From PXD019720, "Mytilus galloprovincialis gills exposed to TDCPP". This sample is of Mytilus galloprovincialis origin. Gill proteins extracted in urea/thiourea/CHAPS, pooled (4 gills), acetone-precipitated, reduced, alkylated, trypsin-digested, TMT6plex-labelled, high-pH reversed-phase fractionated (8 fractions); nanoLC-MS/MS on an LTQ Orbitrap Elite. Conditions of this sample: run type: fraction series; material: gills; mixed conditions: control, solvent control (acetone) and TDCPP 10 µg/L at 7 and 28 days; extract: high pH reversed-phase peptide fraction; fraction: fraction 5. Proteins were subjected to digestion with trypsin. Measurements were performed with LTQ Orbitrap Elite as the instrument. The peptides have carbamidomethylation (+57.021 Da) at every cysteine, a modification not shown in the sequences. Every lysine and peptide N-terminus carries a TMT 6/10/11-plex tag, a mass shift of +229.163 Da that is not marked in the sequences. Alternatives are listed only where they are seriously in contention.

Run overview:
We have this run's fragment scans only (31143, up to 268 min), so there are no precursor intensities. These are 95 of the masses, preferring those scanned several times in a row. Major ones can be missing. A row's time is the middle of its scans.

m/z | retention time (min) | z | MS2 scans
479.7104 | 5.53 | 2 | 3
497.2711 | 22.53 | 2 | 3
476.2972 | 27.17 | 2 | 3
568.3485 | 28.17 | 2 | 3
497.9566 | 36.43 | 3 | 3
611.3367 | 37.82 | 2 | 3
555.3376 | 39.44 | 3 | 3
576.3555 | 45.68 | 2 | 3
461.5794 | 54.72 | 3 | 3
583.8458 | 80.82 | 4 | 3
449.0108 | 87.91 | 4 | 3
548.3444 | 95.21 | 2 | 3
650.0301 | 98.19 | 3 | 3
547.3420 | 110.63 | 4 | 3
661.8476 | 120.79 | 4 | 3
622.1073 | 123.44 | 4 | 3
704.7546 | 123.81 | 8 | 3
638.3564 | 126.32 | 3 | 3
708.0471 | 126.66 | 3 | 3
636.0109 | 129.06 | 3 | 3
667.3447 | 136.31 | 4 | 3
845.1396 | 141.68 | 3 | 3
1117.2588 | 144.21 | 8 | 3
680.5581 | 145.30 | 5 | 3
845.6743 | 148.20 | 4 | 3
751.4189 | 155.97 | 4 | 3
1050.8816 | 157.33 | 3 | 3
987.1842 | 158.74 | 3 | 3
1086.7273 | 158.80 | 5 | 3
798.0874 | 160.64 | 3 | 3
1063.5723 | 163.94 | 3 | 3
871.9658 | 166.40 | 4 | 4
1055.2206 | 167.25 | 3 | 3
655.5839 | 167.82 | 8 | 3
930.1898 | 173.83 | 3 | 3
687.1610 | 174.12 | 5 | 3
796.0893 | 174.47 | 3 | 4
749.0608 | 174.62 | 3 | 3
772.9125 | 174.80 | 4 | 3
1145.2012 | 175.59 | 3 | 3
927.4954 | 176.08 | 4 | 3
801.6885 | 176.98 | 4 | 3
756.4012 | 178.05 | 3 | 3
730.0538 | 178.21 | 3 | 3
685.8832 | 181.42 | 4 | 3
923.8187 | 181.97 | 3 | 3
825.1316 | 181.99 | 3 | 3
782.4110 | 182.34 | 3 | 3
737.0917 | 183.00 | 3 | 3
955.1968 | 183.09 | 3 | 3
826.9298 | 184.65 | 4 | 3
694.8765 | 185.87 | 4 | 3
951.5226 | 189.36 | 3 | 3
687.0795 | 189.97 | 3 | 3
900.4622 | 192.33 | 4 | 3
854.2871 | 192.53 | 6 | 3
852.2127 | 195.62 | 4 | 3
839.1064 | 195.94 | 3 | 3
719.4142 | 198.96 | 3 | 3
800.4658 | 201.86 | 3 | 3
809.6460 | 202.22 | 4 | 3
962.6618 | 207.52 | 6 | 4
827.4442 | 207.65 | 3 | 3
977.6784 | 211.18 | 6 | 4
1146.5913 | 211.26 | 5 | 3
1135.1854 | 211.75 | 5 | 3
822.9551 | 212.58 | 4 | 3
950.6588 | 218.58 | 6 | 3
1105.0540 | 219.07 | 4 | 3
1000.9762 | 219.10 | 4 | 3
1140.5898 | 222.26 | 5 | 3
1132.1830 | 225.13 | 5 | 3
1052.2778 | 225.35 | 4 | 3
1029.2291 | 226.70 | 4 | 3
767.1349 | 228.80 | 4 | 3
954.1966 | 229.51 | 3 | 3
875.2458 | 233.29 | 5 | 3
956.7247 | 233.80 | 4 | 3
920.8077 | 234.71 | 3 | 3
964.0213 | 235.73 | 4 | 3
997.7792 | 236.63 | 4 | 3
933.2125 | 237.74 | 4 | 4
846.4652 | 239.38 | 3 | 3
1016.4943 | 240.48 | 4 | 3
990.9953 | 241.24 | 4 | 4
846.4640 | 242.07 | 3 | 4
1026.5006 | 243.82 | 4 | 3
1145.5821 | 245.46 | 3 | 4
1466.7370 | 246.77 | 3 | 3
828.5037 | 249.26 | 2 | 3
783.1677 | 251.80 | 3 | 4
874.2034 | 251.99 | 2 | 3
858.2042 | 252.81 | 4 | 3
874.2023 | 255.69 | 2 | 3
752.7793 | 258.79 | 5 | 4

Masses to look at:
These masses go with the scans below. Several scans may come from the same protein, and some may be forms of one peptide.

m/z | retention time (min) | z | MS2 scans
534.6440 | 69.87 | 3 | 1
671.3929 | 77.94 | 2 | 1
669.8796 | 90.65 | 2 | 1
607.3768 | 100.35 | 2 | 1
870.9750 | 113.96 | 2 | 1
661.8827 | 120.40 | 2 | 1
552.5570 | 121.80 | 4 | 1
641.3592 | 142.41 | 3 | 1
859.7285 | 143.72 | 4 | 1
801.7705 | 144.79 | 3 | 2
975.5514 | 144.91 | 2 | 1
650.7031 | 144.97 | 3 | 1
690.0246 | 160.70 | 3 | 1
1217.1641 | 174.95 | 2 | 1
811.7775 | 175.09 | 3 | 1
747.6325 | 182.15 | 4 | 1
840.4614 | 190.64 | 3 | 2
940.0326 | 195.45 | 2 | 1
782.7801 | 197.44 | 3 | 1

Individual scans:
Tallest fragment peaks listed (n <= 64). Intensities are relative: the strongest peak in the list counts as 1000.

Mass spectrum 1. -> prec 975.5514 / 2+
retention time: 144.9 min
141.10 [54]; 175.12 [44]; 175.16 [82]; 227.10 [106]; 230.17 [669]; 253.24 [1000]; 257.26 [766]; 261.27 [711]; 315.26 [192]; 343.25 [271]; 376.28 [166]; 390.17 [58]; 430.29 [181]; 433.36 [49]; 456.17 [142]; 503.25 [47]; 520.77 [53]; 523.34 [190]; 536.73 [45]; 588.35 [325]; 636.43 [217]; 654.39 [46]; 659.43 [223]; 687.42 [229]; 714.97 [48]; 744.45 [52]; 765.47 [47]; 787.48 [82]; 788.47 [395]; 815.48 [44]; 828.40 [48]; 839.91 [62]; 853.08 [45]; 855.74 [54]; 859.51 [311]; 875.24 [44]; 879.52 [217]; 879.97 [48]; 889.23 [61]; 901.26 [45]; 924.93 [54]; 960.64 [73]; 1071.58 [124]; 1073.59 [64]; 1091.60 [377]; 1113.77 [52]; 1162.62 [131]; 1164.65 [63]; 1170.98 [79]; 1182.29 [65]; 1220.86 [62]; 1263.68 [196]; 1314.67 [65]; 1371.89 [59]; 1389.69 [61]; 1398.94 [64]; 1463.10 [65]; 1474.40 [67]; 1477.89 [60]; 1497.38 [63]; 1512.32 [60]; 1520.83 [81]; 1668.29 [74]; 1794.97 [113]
Candidate: ISTGVTAPDNELFK (near certain)
Fragment annotation:
m/z 230.17: intact tag
m/z 788.47: b6
m/z 1091.60: y7
m/z 588.35: b4
m/z 859.51: b7
m/z 343.25: b1
m/z 687.42: b5
m/z 659.43: a5
m/z 879.52: y5
m/z 636.43: y3
m/z 1263.68: y9
m/z 315.26: a1
m/z 523.34: y2
m/z 430.29: b2
m/z 376.28: y1
m/z 456.17: internal PDNE
m/z 1162.62: y8
m/z 1071.58: b9
m/z 1520.83: y12
m/z 1314.67: b11
m/z 1073.59: y7-H2O
m/z 765.47: y4

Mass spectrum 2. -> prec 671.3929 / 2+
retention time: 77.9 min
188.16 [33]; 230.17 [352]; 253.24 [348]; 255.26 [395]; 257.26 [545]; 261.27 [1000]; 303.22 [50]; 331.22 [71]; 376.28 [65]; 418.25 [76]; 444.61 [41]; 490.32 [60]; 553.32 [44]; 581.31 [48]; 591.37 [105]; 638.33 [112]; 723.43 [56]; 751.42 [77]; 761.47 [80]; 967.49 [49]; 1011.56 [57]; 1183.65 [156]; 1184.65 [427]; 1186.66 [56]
Candidate: TSYGITNK (near certain)
Fragment annotation:
m/z 230.17: intact tag
m/z 638.33: b4
m/z 591.37: y3
m/z 761.47: y5
m/z 751.42: b5
m/z 418.25: b2
m/z 331.22: b1
m/z 376.28: y1
m/z 490.32: y2
m/z 1011.56: y7
m/z 723.43: a5
m/z 303.22: a1
m/z 581.31: b3
m/z 553.32: a3

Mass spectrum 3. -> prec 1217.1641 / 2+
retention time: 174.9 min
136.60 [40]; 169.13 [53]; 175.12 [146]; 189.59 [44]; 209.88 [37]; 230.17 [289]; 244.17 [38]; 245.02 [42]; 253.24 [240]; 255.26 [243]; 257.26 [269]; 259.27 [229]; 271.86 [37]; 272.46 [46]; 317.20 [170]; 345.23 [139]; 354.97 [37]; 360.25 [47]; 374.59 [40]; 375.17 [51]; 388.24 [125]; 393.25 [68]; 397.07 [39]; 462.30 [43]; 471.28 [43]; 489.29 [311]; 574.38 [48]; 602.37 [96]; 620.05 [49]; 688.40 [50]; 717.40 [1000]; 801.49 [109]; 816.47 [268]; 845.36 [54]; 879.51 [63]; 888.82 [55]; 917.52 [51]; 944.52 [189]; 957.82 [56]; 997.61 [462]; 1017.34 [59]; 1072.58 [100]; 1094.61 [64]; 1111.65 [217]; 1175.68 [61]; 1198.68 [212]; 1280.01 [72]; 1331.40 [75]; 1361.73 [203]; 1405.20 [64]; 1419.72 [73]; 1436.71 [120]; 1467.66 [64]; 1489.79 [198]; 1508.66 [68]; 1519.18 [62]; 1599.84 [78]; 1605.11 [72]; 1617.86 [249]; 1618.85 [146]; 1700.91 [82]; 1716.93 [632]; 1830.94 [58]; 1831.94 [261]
Candidate: SATIDVQQYSNPVITIEGIR (near certain)
Fragment annotation:
m/z 717.40: b5
m/z 1716.93: y15
m/z 997.61: y9
m/z 489.29: b3
m/z 230.17: intact tag
m/z 816.47: b6
m/z 1831.94: y16
m/z 1617.86: y14
m/z 1111.65: y10
m/z 1198.68: y11
m/z 1361.73: y12
m/z 1489.79: y13
m/z 944.52: b7
m/z 317.20: b1
m/z 175.12: y1
m/z 345.23: y3
m/z 388.24: b2
m/z 1436.71: b11
m/z 801.49: y7
m/z 1072.58: b8
m/z 602.37: b4
m/z 1599.84: y14-H2O
m/z 1419.72: b11-NH3
m/z 1094.61: y10-NH3
m/z 688.40: y6
m/z 574.38: a4
m/z 360.25: a2
m/z 471.28: b3-H2O

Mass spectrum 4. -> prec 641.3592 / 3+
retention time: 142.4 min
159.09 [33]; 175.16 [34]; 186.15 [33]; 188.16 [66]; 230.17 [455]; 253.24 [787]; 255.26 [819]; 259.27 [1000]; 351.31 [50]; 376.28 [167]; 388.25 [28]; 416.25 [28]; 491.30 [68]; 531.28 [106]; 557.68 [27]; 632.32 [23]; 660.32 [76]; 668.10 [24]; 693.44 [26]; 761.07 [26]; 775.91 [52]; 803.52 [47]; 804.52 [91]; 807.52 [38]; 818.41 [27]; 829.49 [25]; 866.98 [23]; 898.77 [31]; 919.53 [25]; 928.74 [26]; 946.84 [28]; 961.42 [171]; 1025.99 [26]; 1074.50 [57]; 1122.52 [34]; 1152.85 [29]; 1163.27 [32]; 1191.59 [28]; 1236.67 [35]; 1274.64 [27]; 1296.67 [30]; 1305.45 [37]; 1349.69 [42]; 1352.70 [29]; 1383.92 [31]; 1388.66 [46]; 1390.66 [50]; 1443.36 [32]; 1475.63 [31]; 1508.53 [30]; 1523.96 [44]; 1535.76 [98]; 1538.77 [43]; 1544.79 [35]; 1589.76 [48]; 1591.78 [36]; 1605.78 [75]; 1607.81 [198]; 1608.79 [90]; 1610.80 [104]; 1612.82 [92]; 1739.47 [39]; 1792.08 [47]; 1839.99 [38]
Candidate: WDEWDLKDK (very likely)
Fragment annotation:
m/z 230.17: intact tag
m/z 961.42: b5
m/z 376.28: y1
m/z 531.28: b2
m/z 660.32: b3
m/z 491.30: y2
m/z 1074.50: b6
m/z 159.09: immonium W
m/z 388.25: a1
m/z 416.25: b1
m/z 632.32: a3

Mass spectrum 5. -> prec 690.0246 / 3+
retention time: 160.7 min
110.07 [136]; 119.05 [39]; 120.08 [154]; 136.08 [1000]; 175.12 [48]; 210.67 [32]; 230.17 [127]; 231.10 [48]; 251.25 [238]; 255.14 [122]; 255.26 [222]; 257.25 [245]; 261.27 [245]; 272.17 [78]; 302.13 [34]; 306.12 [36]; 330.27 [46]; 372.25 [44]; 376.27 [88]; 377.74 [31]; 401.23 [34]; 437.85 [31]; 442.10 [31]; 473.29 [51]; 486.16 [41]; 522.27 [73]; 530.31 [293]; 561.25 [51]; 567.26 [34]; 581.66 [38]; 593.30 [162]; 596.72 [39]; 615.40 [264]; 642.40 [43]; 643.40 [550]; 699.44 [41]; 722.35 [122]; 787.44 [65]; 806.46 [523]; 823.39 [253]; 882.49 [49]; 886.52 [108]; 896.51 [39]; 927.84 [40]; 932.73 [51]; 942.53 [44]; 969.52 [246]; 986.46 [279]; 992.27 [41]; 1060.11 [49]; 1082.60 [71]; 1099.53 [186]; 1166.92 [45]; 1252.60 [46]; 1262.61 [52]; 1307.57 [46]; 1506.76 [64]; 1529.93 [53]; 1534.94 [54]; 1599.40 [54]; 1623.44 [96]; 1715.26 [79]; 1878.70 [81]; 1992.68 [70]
Candidate: AATGIYYIYTEASYPR (near certain)
Fragment annotation:
m/z 136.08: immonium Y
m/z 643.40: b5
m/z 806.46: b6
m/z 530.31: b4
m/z 986.46: y8
m/z 615.40: a5
m/z 823.39: y7
m/z 969.52: b7
m/z 1099.53: y9
m/z 593.30: y5
m/z 230.17: intact tag
m/z 722.35: y6
m/z 255.14: y2-NH3
m/z 272.17: y2
m/z 522.27: y4
m/z 1082.60: b8
m/z 1262.61: y10
m/z 473.29: b3
m/z 175.12: y1
m/z 231.10: internal TE
m/z 372.25: b2
m/z 302.13: internal TEA

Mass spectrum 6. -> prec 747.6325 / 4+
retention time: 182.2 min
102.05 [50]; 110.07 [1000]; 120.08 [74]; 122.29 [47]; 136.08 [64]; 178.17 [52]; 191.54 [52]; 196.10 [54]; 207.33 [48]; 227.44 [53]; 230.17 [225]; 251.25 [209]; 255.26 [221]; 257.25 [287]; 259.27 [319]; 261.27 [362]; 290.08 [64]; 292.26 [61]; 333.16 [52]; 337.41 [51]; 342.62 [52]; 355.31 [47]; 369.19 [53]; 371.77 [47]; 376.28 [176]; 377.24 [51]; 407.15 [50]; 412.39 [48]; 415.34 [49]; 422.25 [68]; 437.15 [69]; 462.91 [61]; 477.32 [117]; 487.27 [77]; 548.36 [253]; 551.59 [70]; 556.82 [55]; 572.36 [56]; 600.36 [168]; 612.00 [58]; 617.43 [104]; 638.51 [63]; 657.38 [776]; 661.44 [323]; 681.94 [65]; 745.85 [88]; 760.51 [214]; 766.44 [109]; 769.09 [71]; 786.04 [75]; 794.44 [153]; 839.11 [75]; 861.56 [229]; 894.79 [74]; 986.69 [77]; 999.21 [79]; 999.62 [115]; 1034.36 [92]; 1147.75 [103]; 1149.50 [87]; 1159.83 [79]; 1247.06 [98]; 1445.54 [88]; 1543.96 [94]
Candidate: EAGLGHLCEFIEDCEHTVLATK (very likely)
Fragment annotation:
m/z 110.07: immonium H
m/z 657.38: b5
m/z 661.44: y4
m/z 548.36: y3
m/z 861.56: y6
m/z 230.17: intact tag
m/z 760.51: y5
m/z 376.28: y1
m/z 600.36: b4
m/z 794.44: b6
m/z 477.32: y2
m/z 766.44: a6
m/z 487.27: b3
m/z 120.08: immonium F
m/z 437.15: internal CEF
m/z 290.08: internal CE
m/z 572.36: a4
m/z 102.05: immonium E

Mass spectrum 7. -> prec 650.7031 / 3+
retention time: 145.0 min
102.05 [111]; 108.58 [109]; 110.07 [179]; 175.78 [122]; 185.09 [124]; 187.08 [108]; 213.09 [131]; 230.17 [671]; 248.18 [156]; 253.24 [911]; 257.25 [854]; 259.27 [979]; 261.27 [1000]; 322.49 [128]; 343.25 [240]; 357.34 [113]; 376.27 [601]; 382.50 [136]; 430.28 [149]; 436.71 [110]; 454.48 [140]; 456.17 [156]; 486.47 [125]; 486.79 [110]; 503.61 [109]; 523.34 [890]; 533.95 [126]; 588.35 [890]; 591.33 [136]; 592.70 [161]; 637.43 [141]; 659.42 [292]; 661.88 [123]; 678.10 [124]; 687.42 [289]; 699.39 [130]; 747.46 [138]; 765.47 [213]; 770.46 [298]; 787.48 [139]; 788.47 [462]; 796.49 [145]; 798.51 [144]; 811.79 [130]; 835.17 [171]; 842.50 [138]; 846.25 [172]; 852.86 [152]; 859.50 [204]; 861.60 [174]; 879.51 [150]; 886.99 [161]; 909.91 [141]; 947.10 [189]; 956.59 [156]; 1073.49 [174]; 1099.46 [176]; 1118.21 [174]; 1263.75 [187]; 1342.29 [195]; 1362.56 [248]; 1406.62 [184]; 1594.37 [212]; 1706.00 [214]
Same neutral mass as scan 1, at another charge and at about the same time. Shared peaks include scan 1's b4, b5, b6, b7, y1, y2, y4 and y5.
Candidate: ISTGVTAPDNELFK (near certain)
Fragment annotation:
m/z 523.34: y2
m/z 588.35: b4
m/z 230.17: intact tag
m/z 376.27: y1
m/z 788.47: b6
m/z 770.46: b6-H2O
m/z 659.42: a5
m/z 687.42: b5
m/z 343.25: b1
m/z 765.47: y4
m/z 859.50: b7
m/z 456.17: internal PDNE
m/z 879.51: y5
m/z 430.28: b2
m/z 747.46: y4-H2O
m/z 102.05: immonium E

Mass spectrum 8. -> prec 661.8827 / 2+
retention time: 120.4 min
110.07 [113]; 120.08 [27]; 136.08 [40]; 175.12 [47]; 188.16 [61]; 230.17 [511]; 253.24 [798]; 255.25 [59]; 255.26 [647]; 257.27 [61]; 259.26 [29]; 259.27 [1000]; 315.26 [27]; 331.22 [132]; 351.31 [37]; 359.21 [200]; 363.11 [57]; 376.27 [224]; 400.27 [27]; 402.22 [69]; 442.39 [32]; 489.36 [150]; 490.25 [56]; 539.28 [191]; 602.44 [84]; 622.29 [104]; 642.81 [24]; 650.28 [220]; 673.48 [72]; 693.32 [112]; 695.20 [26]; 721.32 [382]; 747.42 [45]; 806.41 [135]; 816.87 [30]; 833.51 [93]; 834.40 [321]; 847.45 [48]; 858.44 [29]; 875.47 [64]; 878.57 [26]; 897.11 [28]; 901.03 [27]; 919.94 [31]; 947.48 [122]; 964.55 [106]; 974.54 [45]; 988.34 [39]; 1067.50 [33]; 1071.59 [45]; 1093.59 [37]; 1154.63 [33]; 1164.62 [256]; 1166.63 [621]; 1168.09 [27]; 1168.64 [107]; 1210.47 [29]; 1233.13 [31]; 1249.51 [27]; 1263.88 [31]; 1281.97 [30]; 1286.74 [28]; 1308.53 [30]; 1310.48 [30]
Candidate: EMCALLK (near certain)
Fragment annotation:
m/z 230.17: intact tag
m/z 721.32: b4
m/z 834.40: b5
m/z 376.27: y1
m/z 650.28: b3
m/z 359.21: b1
m/z 489.36: y2
m/z 806.41: a5
m/z 331.22: a1
m/z 947.48: b6
m/z 693.32: a4
m/z 964.55: y6
m/z 622.29: a3
m/z 833.51: y5
m/z 602.44: y3
m/z 673.48: y4
m/z 363.11: internal MCA
m/z 490.25: b2

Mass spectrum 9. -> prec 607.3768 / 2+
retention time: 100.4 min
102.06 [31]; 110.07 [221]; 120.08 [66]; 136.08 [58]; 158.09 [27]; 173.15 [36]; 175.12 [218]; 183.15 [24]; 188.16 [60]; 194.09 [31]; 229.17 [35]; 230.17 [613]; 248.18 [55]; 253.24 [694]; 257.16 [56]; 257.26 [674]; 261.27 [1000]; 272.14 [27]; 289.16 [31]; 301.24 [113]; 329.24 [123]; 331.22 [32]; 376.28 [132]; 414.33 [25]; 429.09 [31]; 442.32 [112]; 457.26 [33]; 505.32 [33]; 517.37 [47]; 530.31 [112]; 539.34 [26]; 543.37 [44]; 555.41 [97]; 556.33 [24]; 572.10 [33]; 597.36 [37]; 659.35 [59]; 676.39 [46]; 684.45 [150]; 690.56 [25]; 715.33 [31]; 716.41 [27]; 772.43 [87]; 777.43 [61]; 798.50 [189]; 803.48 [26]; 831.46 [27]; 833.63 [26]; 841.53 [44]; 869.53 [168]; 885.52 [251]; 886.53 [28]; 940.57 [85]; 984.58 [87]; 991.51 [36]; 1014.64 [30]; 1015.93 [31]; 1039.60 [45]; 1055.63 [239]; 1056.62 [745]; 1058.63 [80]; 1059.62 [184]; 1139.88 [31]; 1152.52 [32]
Candidate: VILENAAVR (near certain)
Fragment annotation:
m/z 230.17: intact tag
m/z 885.52: y8
m/z 175.12: y1
m/z 798.50: b5
m/z 869.53: b6
m/z 684.45: b4
m/z 329.24: b1
m/z 301.24: a1
m/z 442.32: b2
m/z 530.31: y5
m/z 555.41: b3
m/z 772.43: y7
m/z 940.57: b7
m/z 659.35: y6
m/z 257.16: y2-NH3
m/z 841.53: a6
m/z 102.06: immonium E
m/z 158.09: y1-NH3
m/z 414.33: a2

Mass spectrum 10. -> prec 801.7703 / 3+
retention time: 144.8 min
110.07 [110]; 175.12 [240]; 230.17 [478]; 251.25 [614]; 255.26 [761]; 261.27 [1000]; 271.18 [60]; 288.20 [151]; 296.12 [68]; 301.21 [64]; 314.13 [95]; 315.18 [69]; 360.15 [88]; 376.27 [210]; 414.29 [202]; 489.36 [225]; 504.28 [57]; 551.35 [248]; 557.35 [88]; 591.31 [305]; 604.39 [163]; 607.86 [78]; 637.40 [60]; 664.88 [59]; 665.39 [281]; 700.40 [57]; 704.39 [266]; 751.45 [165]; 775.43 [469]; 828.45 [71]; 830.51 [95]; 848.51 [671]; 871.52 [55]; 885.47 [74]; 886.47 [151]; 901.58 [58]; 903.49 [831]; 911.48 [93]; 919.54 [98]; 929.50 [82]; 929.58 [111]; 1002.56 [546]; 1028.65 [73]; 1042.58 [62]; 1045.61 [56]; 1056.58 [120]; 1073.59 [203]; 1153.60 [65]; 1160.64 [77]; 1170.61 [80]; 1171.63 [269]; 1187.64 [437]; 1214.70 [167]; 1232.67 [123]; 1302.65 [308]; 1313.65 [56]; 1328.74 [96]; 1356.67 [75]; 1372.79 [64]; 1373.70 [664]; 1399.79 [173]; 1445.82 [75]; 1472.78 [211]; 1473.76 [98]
Candidate: ALHNYTLEPSEAPFDLK (near certain)
Fragment annotation:
m/z 848.51: y5
m/z 230.17: intact tag
m/z 665.39: b4
m/z 1171.63: b8
m/z 551.35: b3
m/z 489.36: y2
m/z 376.27: y1
m/z 414.29: b2
m/z 751.45: y4
m/z 604.39: y3
m/z 1232.67: y9
m/z 110.07: immonium H
m/z 919.54: y6
m/z 314.13: internal EPS
m/z 911.48: b6-H2O
m/z 360.15: internal PFD
m/z 929.50: b6
m/z 828.45: b5
m/z 296.12: internal EPS-H2O
m/z 301.21: b1
m/z 1042.58: b7
m/z 637.40: a4

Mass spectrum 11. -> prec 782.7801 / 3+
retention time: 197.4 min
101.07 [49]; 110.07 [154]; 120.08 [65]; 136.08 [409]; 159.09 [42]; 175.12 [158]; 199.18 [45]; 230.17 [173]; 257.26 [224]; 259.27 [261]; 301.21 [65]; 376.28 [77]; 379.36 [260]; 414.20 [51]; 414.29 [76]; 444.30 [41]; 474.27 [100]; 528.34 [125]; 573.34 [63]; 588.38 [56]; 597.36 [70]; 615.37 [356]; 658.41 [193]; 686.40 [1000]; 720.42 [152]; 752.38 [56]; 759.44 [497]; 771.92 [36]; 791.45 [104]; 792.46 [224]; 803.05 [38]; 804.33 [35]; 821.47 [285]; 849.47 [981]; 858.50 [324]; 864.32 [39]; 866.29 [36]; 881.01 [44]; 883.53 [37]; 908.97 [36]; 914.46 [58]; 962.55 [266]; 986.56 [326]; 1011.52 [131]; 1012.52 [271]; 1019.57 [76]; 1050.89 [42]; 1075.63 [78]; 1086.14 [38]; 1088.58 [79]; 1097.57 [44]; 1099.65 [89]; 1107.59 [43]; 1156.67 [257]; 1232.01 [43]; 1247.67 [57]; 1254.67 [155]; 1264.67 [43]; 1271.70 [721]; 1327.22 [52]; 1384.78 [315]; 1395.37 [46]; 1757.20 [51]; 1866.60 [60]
Candidate: ALNSAYILN[+0.9840]GLQVSVVGLER (near certain)
Fragment annotation:
m/z 686.40: b5
m/z 849.47: b6
m/z 1271.70: y12
m/z 759.44: y7
m/z 136.08: immonium Y
m/z 615.37: b4
m/z 986.56: y9
m/z 858.50: y8
m/z 1384.78: y13
m/z 821.47: a6
m/z 962.55: b7
m/z 1156.67: y11
m/z 658.41: a5
m/z 230.17: intact tag
m/z 175.12: y1
m/z 1254.67: y12-NH3
m/z 528.34: b3
m/z 474.27: y4
m/z 1099.65: y10
m/z 1075.63: b8
m/z 414.29: b2
m/z 597.36: b4-H2O
m/z 301.21: b1
m/z 573.34: y5
m/z 414.20: internal N[+0.9840]GLQ
m/z 101.07: immonium Q

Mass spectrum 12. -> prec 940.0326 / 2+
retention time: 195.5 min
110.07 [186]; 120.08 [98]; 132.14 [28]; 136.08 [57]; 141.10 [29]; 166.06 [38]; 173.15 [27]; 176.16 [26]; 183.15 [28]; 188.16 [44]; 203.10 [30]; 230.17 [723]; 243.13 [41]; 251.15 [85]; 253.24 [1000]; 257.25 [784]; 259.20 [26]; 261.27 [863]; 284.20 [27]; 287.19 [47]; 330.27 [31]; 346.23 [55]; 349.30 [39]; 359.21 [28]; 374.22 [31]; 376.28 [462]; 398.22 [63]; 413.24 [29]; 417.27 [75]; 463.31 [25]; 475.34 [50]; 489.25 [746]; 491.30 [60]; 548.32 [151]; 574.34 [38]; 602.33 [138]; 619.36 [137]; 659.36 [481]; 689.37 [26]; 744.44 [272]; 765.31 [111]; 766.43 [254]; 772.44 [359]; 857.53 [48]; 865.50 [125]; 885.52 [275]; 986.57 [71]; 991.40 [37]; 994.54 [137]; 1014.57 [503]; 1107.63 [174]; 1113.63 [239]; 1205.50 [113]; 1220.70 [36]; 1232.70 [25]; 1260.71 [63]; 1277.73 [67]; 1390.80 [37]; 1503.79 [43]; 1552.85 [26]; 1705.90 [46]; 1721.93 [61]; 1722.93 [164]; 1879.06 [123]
Candidate: GSDIGILEVFAGDK (near certain)
Fragment annotation:
m/z 489.25: b3
m/z 230.17: intact tag
m/z 1014.57: b8
m/z 659.36: b5
m/z 376.28: y1
m/z 772.44: b6
m/z 885.52: b7
m/z 744.44: a6
m/z 766.43: y5
m/z 1113.63: b9
m/z 1107.63: y8
m/z 548.32: y3
m/z 602.33: b4
m/z 619.36: y4
m/z 994.54: y7
m/z 865.50: y6
m/z 1879.06: precursor
m/z 120.08: immonium F
m/z 986.57: a8
m/z 1277.73: y10
m/z 1260.71: b10
m/z 491.30: y2
m/z 346.23: a2
m/z 857.53: a7
m/z 287.19: b1
m/z 1503.79: b13
m/z 243.13: internal LE
m/z 574.34: a4
m/z 1390.80: y11
m/z 1220.70: y9
m/z 374.22: b2
m/z 413.24: internal GILE
m/z 284.20: internal IGI
m/z 259.20: a1
m/z 1232.70: a10

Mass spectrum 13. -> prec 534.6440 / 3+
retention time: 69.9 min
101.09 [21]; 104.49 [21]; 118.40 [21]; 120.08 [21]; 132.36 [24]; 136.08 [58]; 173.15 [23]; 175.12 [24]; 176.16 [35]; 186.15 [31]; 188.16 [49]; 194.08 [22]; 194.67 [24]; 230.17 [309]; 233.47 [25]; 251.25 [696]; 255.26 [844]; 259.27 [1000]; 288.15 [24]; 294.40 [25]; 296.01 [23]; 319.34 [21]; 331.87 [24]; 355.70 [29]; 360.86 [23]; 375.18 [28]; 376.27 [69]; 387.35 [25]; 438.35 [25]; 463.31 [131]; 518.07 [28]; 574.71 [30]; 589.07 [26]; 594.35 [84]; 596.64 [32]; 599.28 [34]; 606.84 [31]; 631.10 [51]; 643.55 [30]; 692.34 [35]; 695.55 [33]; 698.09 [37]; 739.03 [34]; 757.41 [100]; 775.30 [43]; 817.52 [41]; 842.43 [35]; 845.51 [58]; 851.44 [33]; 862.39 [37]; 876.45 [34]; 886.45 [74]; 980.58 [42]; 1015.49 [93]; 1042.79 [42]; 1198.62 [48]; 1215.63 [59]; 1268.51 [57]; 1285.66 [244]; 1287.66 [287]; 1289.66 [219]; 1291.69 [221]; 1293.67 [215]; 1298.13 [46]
Candidate: KEEYMSK (very likely)
Fragment annotation:
m/z 230.17: intact tag
m/z 463.31: y2
m/z 757.41: y4
m/z 1015.49: y6
m/z 594.35: y3
m/z 886.45: y5
m/z 376.27: y1
m/z 136.08: immonium Y
m/z 845.51: b3
m/z 817.52: a3

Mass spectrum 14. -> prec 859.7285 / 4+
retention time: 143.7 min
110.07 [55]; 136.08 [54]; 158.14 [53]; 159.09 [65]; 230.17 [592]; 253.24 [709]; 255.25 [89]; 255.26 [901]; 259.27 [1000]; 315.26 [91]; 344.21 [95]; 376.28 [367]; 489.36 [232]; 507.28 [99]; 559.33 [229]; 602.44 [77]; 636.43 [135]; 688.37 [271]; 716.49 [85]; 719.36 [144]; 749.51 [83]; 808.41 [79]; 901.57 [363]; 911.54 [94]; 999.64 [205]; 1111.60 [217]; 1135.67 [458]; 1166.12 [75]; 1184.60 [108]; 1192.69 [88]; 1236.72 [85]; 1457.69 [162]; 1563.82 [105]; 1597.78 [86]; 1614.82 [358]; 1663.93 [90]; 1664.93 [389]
Candidate: LTDEIRDEIANDPMKTPHGQNLLK (very likely)
Fragment annotation:
m/z 230.17: intact tag
m/z 1135.67: y8
m/z 376.28: y1
m/z 901.57: y6
m/z 1614.82: b12
m/z 688.37: b4
m/z 489.36: y2
m/z 559.33: b3
m/z 1184.60: b8-NH3
m/z 911.54: y12++
m/z 315.26: a1
m/z 1597.78: b12-NH3
m/z 716.49: y4
m/z 1236.72: y9
m/z 602.44: y3
m/z 110.07: immonium H

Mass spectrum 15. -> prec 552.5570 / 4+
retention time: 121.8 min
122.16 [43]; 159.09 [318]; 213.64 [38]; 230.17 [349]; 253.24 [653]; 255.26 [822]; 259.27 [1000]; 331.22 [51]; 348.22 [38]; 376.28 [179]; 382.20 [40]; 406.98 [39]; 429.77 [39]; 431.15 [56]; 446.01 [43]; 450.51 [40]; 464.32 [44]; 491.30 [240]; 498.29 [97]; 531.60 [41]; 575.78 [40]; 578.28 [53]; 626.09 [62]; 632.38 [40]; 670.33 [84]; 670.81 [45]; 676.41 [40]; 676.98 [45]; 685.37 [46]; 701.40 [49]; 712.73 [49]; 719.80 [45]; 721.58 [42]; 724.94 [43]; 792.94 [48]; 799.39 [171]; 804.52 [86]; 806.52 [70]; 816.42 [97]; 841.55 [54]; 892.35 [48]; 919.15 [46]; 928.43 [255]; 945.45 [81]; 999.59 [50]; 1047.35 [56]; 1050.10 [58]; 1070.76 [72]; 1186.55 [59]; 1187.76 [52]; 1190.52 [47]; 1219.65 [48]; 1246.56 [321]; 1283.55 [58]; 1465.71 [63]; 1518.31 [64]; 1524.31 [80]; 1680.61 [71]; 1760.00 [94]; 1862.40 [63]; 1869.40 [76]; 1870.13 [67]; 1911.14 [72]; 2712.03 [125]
Compared with scan 4, this peptide measures about 285.14 Da heavier. Shared peaks include that scan's y1 and y2. Moved by the same mass: scan 4's b1 to 701.40 (b3 here), b2 to 816.42 (b4 here), b3 to 945.45 (b5 here), b5 to 1246.56 (b7 here).
Candidate: ERWDEWDLKDK (near certain)
Fragment annotation:
m/z 230.17: intact tag
m/z 1246.56: b7
m/z 159.09: immonium W
m/z 928.43: b5-NH3
m/z 491.30: y2
m/z 376.28: y1
m/z 799.39: b4-NH3
m/z 498.29: b2-NH3
m/z 816.42: b4
m/z 945.45: b5
m/z 431.15: internal WDE
m/z 331.22: a1
m/z 701.40: b3

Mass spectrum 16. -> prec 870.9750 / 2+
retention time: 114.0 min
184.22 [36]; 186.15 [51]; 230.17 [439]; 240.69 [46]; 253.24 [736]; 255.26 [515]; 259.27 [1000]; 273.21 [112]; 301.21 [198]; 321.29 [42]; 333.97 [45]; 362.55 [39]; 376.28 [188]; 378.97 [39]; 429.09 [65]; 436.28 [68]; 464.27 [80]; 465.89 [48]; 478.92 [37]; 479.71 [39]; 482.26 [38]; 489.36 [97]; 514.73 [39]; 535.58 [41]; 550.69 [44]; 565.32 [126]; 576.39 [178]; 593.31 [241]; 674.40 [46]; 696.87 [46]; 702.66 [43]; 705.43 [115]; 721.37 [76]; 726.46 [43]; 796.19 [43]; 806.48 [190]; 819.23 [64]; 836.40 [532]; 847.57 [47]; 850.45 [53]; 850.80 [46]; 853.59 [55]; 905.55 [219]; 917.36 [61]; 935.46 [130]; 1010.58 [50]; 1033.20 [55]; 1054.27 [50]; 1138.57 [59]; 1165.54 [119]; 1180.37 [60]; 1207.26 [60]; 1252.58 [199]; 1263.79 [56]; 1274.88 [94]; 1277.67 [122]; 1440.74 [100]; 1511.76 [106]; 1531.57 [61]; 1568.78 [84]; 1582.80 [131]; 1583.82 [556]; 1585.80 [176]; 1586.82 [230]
Candidate: AYEQDVTESLK (near certain)
Fragment annotation:
m/z 836.40: b5
m/z 230.17: intact tag
m/z 593.31: b3
m/z 905.55: y6
m/z 1252.58: b9
m/z 301.21: b1
m/z 806.48: y5
m/z 376.28: y1
m/z 576.39: y3
m/z 935.46: b6
m/z 565.32: a3
m/z 1277.67: y9
m/z 1165.54: b8
m/z 705.43: y4
m/z 273.21: a1
m/z 1440.74: y10
m/z 489.36: y2
m/z 464.27: b2
m/z 721.37: b4
m/z 436.28: a2

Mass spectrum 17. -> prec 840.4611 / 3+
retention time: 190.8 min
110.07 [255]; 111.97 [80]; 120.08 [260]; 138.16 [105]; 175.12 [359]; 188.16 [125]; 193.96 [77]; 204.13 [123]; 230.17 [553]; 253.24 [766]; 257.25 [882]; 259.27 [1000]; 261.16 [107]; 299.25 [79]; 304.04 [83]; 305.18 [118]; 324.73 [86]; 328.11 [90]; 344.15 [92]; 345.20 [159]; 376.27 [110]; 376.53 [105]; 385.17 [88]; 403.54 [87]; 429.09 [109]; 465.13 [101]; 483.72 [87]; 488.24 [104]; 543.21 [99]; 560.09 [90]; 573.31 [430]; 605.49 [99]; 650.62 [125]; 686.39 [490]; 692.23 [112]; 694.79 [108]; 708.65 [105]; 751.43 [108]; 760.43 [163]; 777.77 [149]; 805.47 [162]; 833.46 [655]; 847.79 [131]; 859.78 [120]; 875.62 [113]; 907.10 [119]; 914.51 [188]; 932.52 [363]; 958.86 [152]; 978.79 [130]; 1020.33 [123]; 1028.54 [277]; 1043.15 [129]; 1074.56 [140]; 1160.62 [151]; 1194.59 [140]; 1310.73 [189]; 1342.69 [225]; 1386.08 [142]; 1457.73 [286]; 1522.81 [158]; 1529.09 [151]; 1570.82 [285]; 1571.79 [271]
Candidate: DLDLFVLDNSIRESTVGQLR (very likely)
Fragment annotation:
m/z 833.46: b5
m/z 230.17: intact tag
m/z 686.39: b4
m/z 573.31: b3
m/z 932.52: b6
m/z 175.12: y1
m/z 1457.73: y13-NH3
m/z 1570.82: y14-NH3
m/z 1028.54: y9-NH3
m/z 120.08: immonium F
m/z 914.51: b6-H2O
m/z 760.43: y7
m/z 805.47: a5
m/z 345.20: b1

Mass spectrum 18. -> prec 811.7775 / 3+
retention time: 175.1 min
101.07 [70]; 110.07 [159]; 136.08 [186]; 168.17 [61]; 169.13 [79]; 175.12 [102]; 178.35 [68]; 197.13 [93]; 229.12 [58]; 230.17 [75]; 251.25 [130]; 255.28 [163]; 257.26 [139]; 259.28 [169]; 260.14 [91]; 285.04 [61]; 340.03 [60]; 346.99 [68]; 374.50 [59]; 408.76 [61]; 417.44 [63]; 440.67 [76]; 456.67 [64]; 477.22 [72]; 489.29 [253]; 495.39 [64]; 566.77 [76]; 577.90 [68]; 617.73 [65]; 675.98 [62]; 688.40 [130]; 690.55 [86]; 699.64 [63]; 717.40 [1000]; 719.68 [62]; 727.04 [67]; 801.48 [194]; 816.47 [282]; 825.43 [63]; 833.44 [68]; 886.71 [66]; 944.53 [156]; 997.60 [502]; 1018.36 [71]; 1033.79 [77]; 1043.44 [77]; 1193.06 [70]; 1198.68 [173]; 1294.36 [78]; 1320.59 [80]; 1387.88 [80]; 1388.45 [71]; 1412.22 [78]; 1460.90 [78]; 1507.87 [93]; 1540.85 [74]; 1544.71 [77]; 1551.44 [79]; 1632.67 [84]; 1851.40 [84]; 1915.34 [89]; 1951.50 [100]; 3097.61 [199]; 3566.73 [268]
Same neutral mass as scan 3, in a different charge state and at about the same time. Shared peaks include that scan's b5, b6, b7, y1, y6, y7, y9 and y11.
Candidate: SATIDVQQYSNPVITIEGIR (very likely)
Fragment annotation:
m/z 717.40: b5
m/z 997.60: y9
m/z 816.47: b6
m/z 489.29: b3
m/z 801.48: y7
m/z 136.08: immonium Y
m/z 1198.68: y11
m/z 944.53: b7
m/z 688.40: y6
m/z 175.12: y1
m/z 230.17: intact tag
m/z 101.07: immonium Q

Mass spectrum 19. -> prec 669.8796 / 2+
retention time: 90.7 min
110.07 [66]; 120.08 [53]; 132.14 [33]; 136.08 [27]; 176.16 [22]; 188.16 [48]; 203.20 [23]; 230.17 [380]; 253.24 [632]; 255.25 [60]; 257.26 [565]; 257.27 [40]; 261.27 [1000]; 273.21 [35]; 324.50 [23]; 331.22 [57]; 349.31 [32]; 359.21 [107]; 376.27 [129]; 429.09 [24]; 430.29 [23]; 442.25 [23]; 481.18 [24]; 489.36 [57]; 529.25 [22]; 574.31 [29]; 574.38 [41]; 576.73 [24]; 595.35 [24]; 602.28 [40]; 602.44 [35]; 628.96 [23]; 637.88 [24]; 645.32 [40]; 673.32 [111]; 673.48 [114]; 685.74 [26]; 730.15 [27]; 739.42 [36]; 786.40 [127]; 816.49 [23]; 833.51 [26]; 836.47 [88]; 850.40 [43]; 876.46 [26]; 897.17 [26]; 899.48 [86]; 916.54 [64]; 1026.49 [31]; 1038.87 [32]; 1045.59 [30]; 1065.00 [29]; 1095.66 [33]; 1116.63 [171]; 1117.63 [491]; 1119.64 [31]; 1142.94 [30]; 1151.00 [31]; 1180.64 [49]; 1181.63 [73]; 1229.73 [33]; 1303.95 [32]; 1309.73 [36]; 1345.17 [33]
Relative to scan 8, this peptide measures about 15.99 Da heavier. Shared peaks include scan 8's b1, y1, y2, y3, y4 and y5. Moved by the same mass: scan 8's b5 to 850.40.
Candidate: EM[+15.9949]CALLK (very likely)
Fragment annotation:
m/z 230.17: intact tag
m/z 376.27: y1
m/z 786.40: b5-CH4SO
m/z 673.48: y4
m/z 673.32: b4-CH4SO
m/z 359.21: b1
m/z 899.48: b6-CH4SO
m/z 916.54: y6-CH4SO
m/z 489.36: y2
m/z 331.22: a1
m/z 850.40: b5
m/z 602.28: b3-CH4SO
m/z 602.44: y3
m/z 833.51: y5
m/z 637.88: precursor-CH4SO++
m/z 442.25: b2-CH4SO
m/z 816.49: y5-NH3

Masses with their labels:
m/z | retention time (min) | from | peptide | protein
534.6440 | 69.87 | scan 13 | KEEYMSK | EF-hand domain-containing protein (A0A8B6GHU1)
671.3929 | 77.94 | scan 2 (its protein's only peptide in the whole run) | TSYGITNK | MgC1q3 (rests on one peptide)
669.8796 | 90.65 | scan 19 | EM[+15.9949]CALLK | EF-hand domain-containing protein (A0A8B6GHU1)
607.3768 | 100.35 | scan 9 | VILENAAVR | Coatomer subunit gamma (A0A8B6BSR2)
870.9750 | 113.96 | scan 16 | AYEQDVTESLK | EF-hand domain-containing protein (A0A8B6GHU1)
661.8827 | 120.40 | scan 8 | EMCALLK | EF-hand domain-containing protein (A0A8B6GHU1)
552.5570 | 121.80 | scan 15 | ERWDEWDLKDK | EF-hand domain-containing protein (A0A8B6GHU1)
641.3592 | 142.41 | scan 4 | WDEWDLKDK | EF-hand domain-containing protein (A0A8B6GHU1)
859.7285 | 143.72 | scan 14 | LTDEIRDEIANDPMKTPHGQNLLK | EF-hand domain-containing protein (A0A8B6GHU1)
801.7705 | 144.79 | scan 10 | ALHNYTLEPSEAPFDLK | Coatomer subunit gamma (A0A8B6BSR2)
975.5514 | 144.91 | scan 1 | ISTGVTAPDNELFK | Uncharacterized protein (A0A8B6CYA5)
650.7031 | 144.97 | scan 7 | ISTGVTAPDNELFK | Uncharacterized protein (A0A8B6CYA5)
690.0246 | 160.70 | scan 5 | AATGIYYIYTEASYPR | Uncharacterized protein (A0A8B6CYA5)
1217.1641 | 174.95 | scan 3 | SATIDVQQYSNPVITIEGIR | Uncharacterized protein (A0A8B6CYA5)
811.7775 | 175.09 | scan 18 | SATIDVQQYSNPVITIEGIR | Uncharacterized protein (A0A8B6CYA5)
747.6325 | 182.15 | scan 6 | EAGLGHLCEFIEDCEHTVLATK | Coatomer subunit gamma (A0A8B6BSR2)
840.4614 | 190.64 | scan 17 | DLDLFVLDNSIRESTVGQLR | EF-hand domain-containing protein (A0A8B6GHU1)
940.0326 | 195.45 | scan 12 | GSDIGILEVFAGDK | Uncharacterized protein (A0A8B6CYA5)
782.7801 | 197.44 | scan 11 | ALNSAYILN[+0.9840]GLQVSVVGLER | Coatomer subunit gamma (A0A8B6BSR2)

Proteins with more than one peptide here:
- Scans 1, 3, 5, 7, 12 and 18: 4 peptides of Uncharacterized protein (MGAL_10B032120, A0A8B6CYA5). These scans cover residues 462-475, 733-748, 778-791 and 813-832 of its 856 residues.
- Scans 4, 8, 13, 14, 15, 16, 17 and 19: 7 peptides of EF-hand domain-containing protein (MGAL_10B074860, A0A8B6GHU1). These scans cover residues 16-26, 33-52, 158-164, 410-416, 430-453 and 457-467 of its 558 residues.
- Scans 6, 9, 10 and 11: 4 peptides of Coatomer subunit gamma (MGAL_10B001934, A0A8B6BSR2). These scans cover residues 433-454, 480-488 and 541-577 of its 874 residues.